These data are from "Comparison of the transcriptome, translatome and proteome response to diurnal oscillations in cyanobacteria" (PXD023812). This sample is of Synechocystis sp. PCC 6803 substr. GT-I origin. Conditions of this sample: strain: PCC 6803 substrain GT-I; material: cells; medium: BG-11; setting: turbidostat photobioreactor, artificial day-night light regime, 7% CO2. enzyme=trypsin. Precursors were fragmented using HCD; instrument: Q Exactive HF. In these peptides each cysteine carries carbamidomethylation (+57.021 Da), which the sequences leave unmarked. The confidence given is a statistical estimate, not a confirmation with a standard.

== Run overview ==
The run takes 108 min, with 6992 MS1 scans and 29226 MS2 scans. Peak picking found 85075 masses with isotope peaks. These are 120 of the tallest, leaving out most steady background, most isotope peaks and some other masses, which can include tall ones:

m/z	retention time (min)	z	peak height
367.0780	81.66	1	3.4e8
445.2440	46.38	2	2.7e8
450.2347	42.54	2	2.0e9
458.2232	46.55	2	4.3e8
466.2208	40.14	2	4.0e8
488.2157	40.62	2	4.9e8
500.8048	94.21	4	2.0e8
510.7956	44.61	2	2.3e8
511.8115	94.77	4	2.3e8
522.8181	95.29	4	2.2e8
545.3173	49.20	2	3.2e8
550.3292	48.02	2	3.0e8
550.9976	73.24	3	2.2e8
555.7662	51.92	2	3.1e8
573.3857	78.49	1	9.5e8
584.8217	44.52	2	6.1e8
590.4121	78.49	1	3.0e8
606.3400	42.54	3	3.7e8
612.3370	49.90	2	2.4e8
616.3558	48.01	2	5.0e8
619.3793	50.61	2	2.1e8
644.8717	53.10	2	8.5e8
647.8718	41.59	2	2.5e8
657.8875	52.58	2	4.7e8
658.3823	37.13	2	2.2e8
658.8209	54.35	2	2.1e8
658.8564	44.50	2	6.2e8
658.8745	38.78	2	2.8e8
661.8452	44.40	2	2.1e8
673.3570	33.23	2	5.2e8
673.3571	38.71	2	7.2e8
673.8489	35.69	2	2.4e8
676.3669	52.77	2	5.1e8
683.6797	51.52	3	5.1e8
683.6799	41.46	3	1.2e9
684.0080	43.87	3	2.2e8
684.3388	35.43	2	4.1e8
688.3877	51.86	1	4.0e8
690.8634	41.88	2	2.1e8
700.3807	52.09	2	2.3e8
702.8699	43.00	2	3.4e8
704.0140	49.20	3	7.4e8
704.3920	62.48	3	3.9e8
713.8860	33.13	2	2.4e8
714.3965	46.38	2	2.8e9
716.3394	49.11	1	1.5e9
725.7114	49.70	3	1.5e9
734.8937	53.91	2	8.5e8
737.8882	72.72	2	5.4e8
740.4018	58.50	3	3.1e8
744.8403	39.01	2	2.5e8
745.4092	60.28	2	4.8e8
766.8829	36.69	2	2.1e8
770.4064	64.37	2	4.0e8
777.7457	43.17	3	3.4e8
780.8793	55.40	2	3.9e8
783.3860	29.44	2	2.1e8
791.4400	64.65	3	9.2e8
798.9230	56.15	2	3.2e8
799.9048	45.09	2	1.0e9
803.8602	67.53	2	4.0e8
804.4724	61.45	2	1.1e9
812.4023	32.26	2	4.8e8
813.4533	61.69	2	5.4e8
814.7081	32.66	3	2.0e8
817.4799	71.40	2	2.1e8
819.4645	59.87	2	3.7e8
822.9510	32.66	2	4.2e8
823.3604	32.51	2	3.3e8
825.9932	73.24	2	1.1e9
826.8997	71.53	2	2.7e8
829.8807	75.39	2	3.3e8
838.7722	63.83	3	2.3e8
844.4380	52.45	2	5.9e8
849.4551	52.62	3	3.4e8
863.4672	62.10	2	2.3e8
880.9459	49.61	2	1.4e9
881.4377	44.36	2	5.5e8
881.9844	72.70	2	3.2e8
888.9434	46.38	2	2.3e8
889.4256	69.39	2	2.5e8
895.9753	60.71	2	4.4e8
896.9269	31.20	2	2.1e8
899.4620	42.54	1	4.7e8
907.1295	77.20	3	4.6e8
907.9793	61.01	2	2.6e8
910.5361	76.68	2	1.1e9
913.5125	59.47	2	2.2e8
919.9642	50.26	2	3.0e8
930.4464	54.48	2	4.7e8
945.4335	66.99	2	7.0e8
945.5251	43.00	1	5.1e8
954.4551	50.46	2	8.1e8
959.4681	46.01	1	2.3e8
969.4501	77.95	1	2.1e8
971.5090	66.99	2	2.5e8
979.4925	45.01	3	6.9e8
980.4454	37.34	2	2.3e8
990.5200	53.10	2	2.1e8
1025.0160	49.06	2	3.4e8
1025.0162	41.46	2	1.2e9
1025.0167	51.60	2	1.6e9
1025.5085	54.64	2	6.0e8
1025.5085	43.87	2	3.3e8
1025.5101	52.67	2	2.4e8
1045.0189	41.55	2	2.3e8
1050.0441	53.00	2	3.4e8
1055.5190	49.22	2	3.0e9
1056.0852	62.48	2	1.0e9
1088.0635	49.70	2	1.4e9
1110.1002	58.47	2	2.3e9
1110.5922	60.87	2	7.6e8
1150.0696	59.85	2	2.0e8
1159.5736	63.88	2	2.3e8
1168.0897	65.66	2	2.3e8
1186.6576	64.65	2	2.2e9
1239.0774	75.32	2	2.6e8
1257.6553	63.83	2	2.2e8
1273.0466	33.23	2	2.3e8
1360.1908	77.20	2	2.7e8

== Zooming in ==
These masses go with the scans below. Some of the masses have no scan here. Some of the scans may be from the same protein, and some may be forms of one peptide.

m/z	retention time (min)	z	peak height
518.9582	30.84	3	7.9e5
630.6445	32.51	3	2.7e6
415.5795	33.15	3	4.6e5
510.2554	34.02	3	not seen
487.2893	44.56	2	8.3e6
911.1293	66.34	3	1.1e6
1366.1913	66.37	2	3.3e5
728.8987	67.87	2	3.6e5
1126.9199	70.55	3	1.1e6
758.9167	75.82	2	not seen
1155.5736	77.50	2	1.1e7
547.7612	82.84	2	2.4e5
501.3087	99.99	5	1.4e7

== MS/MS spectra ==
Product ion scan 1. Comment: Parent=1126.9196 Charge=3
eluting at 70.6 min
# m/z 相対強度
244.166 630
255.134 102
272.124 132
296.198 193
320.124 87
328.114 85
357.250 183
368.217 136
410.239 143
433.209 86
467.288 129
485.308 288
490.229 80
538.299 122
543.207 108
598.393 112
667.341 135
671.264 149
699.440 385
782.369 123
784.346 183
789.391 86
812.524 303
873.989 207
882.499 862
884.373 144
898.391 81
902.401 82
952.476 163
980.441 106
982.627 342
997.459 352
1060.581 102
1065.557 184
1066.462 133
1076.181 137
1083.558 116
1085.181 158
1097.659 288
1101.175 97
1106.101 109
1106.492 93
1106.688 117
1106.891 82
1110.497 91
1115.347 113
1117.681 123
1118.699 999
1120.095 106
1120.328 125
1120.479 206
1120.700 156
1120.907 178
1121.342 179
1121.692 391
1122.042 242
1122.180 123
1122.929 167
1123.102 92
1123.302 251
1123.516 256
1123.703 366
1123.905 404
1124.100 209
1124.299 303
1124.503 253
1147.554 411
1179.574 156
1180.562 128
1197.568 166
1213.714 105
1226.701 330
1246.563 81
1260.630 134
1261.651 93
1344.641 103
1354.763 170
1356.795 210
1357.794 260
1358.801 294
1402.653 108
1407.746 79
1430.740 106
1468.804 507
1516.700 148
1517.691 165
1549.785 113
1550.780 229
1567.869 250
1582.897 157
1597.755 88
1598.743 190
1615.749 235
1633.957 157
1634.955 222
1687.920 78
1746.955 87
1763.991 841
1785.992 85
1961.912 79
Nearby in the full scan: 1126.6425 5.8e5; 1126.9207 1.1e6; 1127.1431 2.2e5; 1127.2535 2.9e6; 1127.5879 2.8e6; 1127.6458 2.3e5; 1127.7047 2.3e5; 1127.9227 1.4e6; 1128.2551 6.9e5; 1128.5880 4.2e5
Proposed sequence: VNPDDSQQLSLFDGVPVVNQEDGLITIQLPK 99%
Source protein: DNA polymerase I (polA, Q55971)
Marked peaks: y16 2+ = 882.499, y16 = 1763.991, y2 = 244.166, y13 = 1468.804, y6 = 699.440, b9 = 997.459, y9 = 982.627, y11 = 1226.701, y7 = 812.524, y10 = 1097.659, y4 = 485.308, y14 = 1567.869, b15 = 1615.749, y16-NH3 2+ = 873.989, int VPV = 296.198, b15-NH3 = 1598.743, y3 = 357.250, parent-H2O 3+ = 1120.907, y12 = 1354.763, b11 = 1197.568, b14 iso1 = 1517.691, b11-H2O = 1179.574, int PDDSQQ = 671.264, b14 = 1516.700, b8 = 884.373, int PVVN = 410.239, int PVVNQE = 667.341, int DGV = 272.124, int PVVNQ = 538.299, y5 = 598.393, int PDDSQ = 543.207, b9-NH3 = 980.441, b12 = 1344.641, b15-H2O = 1597.755, y16-NH3 = 1746.955, int FDG = 320.124, int LFDG = 433.209, int PDD = 328.114

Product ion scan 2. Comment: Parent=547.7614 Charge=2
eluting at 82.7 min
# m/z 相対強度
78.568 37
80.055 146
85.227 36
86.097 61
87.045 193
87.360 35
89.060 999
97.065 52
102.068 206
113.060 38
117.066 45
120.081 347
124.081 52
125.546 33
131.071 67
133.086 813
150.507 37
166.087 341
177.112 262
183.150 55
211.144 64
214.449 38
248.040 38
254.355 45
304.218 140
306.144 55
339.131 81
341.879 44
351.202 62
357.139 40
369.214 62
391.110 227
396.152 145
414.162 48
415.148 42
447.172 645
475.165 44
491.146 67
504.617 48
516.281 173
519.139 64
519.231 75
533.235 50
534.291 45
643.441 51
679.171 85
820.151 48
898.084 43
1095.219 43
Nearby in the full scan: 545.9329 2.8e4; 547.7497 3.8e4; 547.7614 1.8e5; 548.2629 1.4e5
Proposed sequence: [Gln->pyro-Glu]-QTGSGFPLGTF 90%
Source protein: Sll0426 protein (sll0426, P74380)
Marked peaks: immonium F = 120.081, y1 = 166.087, y5-H2O = 516.281, b5-H2O = 396.152, b4-H2O = 339.131, int PLGT = 369.214, immonium L/I = 86.097, y3-H2O = 306.144, b5 = 414.162, y5 = 534.291, b4 = 357.139

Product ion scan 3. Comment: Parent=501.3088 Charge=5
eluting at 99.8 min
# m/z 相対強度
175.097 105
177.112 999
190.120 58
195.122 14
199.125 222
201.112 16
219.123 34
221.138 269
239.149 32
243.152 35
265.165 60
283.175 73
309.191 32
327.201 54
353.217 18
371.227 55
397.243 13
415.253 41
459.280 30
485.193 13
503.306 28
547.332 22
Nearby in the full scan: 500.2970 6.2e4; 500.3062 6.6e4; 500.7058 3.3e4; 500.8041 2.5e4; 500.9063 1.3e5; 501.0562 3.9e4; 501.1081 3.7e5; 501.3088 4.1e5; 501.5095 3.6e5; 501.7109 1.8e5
Proposed sequence: none found

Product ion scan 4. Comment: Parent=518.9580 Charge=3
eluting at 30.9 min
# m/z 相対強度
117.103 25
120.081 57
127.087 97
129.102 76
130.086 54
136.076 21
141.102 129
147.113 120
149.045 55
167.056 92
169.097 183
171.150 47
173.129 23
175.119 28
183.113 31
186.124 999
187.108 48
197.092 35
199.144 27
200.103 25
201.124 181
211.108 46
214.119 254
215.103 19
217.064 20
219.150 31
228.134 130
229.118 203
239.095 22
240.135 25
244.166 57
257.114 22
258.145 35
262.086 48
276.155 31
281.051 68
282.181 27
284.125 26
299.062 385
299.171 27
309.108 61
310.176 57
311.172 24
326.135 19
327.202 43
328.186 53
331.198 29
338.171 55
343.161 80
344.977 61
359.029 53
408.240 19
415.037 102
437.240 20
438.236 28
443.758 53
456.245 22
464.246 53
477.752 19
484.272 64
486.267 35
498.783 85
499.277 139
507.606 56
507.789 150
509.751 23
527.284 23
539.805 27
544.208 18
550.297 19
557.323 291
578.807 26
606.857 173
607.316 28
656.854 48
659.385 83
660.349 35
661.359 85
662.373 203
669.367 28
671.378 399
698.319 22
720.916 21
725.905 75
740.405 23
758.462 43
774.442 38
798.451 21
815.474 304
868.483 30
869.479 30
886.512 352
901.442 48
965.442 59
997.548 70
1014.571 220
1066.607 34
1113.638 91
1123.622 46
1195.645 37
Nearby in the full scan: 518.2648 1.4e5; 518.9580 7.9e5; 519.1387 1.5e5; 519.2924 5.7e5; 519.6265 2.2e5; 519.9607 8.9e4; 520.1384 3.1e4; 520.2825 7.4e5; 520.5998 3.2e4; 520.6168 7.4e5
Proposed sequence: NVEVVQAGVNRLEK 99%
Source protein: tRNA (guanine(46)-N(7))-methyltransferase (cbiT, P73547)
Marked peaks: a2 = 186.124, y12 2+ = 671.378, y8 = 886.512, y7 = 815.474, y10 2+ = 557.323, b2 = 214.119, y9 = 1014.571, int VE = 229.118, y12-H2O 2+ = 662.373, int VE-CO = 201.124, y11 2+ = 606.857, y9 2+ = 507.789, y9-NH3 2+ = 499.277, int VQ = 228.134, y1 = 147.113, y10 = 1113.638, y9-H2O 2+ = 498.783, y5 = 659.385, b3 = 343.161, y1-H2O = 129.102, y9-NH3 = 997.548, int VEV-H2O = 310.176, y1-NH3 = 130.086, int VEV = 328.186, y8 2+ = 443.758, int VV-CO = 171.150, int VE-H2O = 211.108, int VVQ = 327.202, b2-NH3 = 197.092, y2-H2O = 258.145, y2 = 276.155, y8-NH3 = 869.479, int VQA = 299.171, int VV = 199.144, int QA = 200.103, int EVVQ = 456.245, y13 2+ = 720.916, y7-NH3 = 798.451, y7 2+ = 408.240, b3-NH3 = 326.135

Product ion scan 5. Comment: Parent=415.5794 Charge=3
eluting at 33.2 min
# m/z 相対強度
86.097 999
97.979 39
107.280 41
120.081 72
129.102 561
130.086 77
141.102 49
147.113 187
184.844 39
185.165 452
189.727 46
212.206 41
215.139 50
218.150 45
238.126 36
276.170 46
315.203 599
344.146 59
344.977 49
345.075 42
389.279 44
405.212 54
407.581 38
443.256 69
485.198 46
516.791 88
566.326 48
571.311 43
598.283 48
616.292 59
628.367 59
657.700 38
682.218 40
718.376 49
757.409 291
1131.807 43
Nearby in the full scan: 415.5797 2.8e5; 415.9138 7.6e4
Proposed sequence: LVFKEDVVPAK 99%
Source protein: NAD(P)H-quinone oxidoreductase subunit 1 (ndhA, P26522)
Marked peaks: immonium L/I = 86.097, y3 = 315.203, y1-H2O = 129.102, a2 = 185.165, y7 = 757.409, y1 = 147.113, y9 2+ = 516.791, y1-NH3 = 130.086, immonium F = 120.081, y8 2+ = 443.256, y6 = 628.367, int EDV = 344.146, int FKE = 405.212, y10 2+ = 566.326, int FK = 276.170, y2 = 218.150

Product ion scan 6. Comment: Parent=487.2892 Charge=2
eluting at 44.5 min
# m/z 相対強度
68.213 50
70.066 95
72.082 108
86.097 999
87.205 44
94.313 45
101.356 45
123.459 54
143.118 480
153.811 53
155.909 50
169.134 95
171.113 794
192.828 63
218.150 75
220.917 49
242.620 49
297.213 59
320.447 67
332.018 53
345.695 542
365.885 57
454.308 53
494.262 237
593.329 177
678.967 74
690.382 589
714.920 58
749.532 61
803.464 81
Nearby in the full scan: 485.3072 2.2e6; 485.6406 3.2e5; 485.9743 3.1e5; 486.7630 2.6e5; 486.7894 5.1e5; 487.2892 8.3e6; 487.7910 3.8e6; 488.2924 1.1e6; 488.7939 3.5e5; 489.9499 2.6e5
Proposed sequence: AVLPVFEAK 99%
Source protein: Negative aliphatic amidase regulator (amiC, P74390)
Marked peaks: immonium L/I = 86.097, b2 = 171.113, y6 = 690.382, y6 2+ = 345.695, a2 = 143.118, y4 = 494.262, y5 = 593.329, immonium V = 72.082, immonium P = 70.066, y7 = 803.464, y2 = 218.150

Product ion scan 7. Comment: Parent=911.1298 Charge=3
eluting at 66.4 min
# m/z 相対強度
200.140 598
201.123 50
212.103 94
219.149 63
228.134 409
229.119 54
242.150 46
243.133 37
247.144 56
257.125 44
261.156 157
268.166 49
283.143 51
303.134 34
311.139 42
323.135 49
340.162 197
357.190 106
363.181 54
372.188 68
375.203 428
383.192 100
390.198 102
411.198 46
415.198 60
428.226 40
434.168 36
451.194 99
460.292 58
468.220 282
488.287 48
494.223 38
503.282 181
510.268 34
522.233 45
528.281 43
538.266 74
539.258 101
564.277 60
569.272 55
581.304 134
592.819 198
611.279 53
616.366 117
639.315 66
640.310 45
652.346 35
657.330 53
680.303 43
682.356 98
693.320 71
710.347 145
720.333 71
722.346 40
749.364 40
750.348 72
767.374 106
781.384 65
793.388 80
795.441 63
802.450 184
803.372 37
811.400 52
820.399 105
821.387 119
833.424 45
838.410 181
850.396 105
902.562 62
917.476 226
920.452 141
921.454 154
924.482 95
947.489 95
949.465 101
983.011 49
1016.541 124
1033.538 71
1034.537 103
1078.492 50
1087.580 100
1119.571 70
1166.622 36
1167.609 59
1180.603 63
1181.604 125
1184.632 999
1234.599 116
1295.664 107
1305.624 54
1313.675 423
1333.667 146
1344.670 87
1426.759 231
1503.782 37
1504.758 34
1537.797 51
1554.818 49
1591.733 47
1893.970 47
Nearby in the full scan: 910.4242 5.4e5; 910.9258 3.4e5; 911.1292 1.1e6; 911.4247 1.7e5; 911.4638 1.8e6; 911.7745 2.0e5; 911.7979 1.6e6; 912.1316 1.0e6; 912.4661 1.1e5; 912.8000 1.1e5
Proposed sequence: NIFYTGAAPNQQIEPAVDWLLENK 99%
Source protein: Negative aliphatic amidase regulator (amiC, P74390)
Marked peaks: y10 = 1184.632, a2 = 200.140, b3 = 375.203, y11 = 1313.675, b2 = 228.134, int PNQQ = 468.220, y12 = 1426.759, y7 = 917.476, y10 2+ = 592.819, int PNQ = 340.162, y6 = 802.450, y4 = 503.282, b8 = 838.410, y2 = 261.156, int PNQQIE = 710.347, int PNQQI = 581.304, y8 = 1016.541, b8-NH3 = 821.387, y5 = 616.366, y11-H2O = 1295.664, b7 = 767.374, b3-H2O = 357.190, b8-H2O = 820.399, y3 = 390.198, int PAVD = 383.192, y9 = 1087.580, int PAVDWL = 682.356, y16 2+ = 947.489, int PN = 212.103, b4 = 538.266, b7-NH3 = 750.348, y3-H2O = 372.188, b5 = 639.315, int DWL = 415.198, y10-NH3 = 1167.609, int PAVDW = 569.272, b12 = 1305.624, int FY-CO = 283.143, y13-NH3 = 1537.797, y13 = 1554.818, y17 2+ = 983.011, int PAV = 268.166, y16 = 1893.970, int QI = 242.150, int APNQ = 411.198, y14-NH3 2+ = 833.424, int QQ = 257.125, int DWLL = 528.281, int FY = 311.139, b7-H2O = 749.364, int IE = 243.133, y10-H2O = 1166.622, a4 = 510.268
Another precursor seems to contribute: FVAGIVDGIVGMAVDETK, 2+, precursor 910.98. Ions: b2 = 247.144, b5 = 488.287, y8 = 850.396, y9 = 949.465, y11 = 1119.571, y12 = 1234.599, y13 = 1333.667, y15 = 1503.782

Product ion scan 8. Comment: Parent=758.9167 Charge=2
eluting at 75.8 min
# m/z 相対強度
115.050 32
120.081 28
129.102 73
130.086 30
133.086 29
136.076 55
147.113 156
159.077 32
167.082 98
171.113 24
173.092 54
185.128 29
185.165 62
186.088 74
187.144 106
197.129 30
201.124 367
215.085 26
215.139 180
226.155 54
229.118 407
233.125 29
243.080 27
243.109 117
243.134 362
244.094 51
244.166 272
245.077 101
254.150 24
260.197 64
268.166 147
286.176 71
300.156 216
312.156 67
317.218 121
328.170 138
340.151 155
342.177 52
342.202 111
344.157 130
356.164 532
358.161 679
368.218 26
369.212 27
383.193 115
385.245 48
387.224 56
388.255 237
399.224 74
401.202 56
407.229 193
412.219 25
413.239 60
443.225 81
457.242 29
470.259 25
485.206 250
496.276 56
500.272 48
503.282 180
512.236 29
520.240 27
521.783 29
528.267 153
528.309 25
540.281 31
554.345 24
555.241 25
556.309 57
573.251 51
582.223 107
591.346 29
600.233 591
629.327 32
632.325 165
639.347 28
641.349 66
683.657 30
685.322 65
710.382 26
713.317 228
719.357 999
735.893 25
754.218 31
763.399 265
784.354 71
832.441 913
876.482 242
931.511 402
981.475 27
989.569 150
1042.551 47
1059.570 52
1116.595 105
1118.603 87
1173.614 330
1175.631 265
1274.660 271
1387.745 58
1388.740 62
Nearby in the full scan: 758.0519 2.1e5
Proposed sequence: DLLGEILGN[Deamidated]AIYPK 98%
Source protein: DNA polymerase I (polA, Q55971)
Marked peaks: b2 = 229.118, a2 = 201.124, y2 = 244.166, y7 = 763.399, y11 = 1175.631, y8 = 876.482, int LGE = 300.156, y3 = 407.229, y4-NH3 = 503.282, y1 = 147.113, b5 = 528.267, y9 = 989.569, b3 = 342.202, y10 = 1118.603, b4 = 399.224, y1-H2O = 129.102, b6 = 641.349, int LLGE = 413.239, immonium Y = 136.076, y2-H2O = 226.155, int GN[Deamidated]A = 244.094, a5 = 500.272, y1-NH3 = 130.086, y5 = 591.346

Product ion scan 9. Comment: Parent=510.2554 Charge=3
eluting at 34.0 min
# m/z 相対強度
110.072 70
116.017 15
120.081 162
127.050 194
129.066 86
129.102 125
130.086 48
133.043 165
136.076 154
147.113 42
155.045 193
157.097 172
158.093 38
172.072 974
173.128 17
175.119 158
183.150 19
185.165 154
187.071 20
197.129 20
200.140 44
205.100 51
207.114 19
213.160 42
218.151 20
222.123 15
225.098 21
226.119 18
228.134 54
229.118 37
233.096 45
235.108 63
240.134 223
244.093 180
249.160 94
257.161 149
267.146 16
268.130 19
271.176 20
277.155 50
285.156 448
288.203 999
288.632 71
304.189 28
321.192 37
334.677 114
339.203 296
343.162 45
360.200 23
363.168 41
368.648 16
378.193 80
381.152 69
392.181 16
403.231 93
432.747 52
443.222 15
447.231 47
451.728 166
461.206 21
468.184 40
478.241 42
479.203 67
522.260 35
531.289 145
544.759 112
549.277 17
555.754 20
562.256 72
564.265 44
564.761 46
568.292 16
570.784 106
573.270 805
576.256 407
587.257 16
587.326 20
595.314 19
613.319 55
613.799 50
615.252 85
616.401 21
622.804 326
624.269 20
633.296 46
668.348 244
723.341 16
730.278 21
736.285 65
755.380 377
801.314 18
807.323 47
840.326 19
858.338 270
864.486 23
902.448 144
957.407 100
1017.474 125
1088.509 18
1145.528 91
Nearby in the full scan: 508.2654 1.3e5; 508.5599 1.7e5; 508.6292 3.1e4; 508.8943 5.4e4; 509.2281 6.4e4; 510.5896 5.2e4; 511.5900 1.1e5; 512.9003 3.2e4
Proposed sequence: GNLVGADFSHQDLR 99%
Source protein: Sll0274 protein (sll0274, P74392)
Marked peaks: y2 = 288.203, b2 = 172.072, y10 2+ = 573.270, b3 = 285.156, y6 = 755.380, y11 2+ = 622.804, y5 = 668.348, b2-NH3 = 155.045, int QD = 244.093, int VG = 157.097, y7 2+ = 451.728, immonium F = 120.081, y1 = 175.119, int LV-CO = 185.165, a3 = 257.161, y4 = 531.289, y7 = 902.448, int VG-CO = 129.102, y8 = 1017.474, y5 2+ = 334.677, y9 2+ = 544.759, y3 = 403.231, y10 = 1145.528, int GA = 129.066, y6 2+ = 378.193, immonium H = 110.072, int HQD = 381.152, int FS = 235.108, int NL = 228.134, y11-H2O 2+ = 613.799, y10-NH3 2+ = 564.761, int VGAD = 343.162, int NL-CO = 200.140, y10-H2O 2+ = 564.265, int LV = 213.160, int SHQD = 468.184, y1-NH3 = 158.093, int DL = 229.118, int SH = 225.098, int AD = 187.071, y2-NH3 = 271.176, b3-NH3 = 268.130, int FS-CO = 207.114, y9 = 1088.509, b3-H2O = 267.146

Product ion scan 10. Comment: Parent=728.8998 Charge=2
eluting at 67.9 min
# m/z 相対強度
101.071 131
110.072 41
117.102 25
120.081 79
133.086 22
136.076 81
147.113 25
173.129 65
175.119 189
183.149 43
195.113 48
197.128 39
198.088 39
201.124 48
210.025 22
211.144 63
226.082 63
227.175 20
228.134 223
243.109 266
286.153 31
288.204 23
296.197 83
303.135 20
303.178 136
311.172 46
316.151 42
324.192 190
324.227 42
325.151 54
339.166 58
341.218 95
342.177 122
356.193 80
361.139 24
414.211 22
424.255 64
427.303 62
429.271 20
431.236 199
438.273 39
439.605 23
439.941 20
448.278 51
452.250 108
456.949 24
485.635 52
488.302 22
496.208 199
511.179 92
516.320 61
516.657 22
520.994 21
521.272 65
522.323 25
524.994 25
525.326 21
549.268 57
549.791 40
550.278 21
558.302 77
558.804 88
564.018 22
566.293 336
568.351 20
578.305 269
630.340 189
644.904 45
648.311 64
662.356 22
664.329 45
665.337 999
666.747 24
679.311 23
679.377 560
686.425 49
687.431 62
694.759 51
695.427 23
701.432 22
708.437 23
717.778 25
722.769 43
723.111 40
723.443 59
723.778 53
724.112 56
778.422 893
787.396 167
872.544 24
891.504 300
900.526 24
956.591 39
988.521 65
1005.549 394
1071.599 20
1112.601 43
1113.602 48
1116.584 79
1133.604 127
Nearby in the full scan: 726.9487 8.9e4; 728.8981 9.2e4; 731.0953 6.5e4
Proposed sequence: [Gln->pyro-Glu]-QLVQNLLSFQQR 99%
Source protein: Slr2105 protein (slr2105, P73934)
Marked peaks: y5 = 665.337, y6 = 778.422, b6 = 679.377, y8 = 1005.549, b5 = 566.293, y7 = 891.504, y4 = 578.305, int QN = 243.109, int VQ = 228.134, y3 = 431.236, b3 = 324.192, y1 = 175.119, y2 = 303.178, immonium Q = 101.071, y9 = 1133.604, int VQN = 342.177, b4 = 452.250, int LVQ = 341.218, y9-H2O 2+ iso1 = 558.804, a3 = 296.197, int QNL = 356.193, immonium F = 120.081, y9-NH3 = 1116.584, y9-H2O 2+ = 558.302, y8-NH3 = 988.521, int LS-CO = 173.129, a4 = 424.255, y5-NH3 = 648.311, b5-NH3 = 549.268, int LS = 201.124, a2 = 197.128, y2-NH3 = 286.153, y3-NH3 = 414.211, b6-NH3 = 662.356, int LL = 227.175

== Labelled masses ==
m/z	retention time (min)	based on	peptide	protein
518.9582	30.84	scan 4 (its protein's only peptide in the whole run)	NVEVVQAGVNRLEK	cbiT (rests on one peptide)
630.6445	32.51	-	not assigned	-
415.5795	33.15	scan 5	LVFKEDVVPAK	ndhA
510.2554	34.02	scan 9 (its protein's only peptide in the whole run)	GNLVGADFSHQDLR	Sll0274 protein (P74392) (rests on one peptide)
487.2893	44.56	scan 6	AVLPVFEAK	amiC
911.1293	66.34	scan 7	NIFYTGAAPNQQIEPAVDWLLENK	amiC
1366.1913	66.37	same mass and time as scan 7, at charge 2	NIFYTGAAPNQQIEPAVDWLLENK	amiC
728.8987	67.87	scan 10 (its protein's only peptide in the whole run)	[Gln->pyro-Glu]-QLVQNLLSFQQR	Slr2105 protein (P73934) (rests on one peptide)
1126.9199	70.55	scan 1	VNPDDSQQLSLFDGVPVVNQEDGLITIQLPK	polA
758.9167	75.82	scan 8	DLLGEILGN[Deamidated]AIYPK	polA
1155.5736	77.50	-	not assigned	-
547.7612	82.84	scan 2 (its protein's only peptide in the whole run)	[Gln->pyro-Glu]-QTGSGFPLGTF	Sll0426 protein (P74380) (rests on one peptide)
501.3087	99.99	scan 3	not assigned	-

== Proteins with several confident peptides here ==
- Scans 1 and 8: 2 peptides of DNA polymerase I (polA, Q55971). These scans cover residues 338-368 and 448-461 of its 986 residues.
- Scans 6 and 7: 2 peptides of Negative aliphatic amidase regulator (amiC, P74390). These scans cover residues 138-146 and 164-187 of its 446 residues.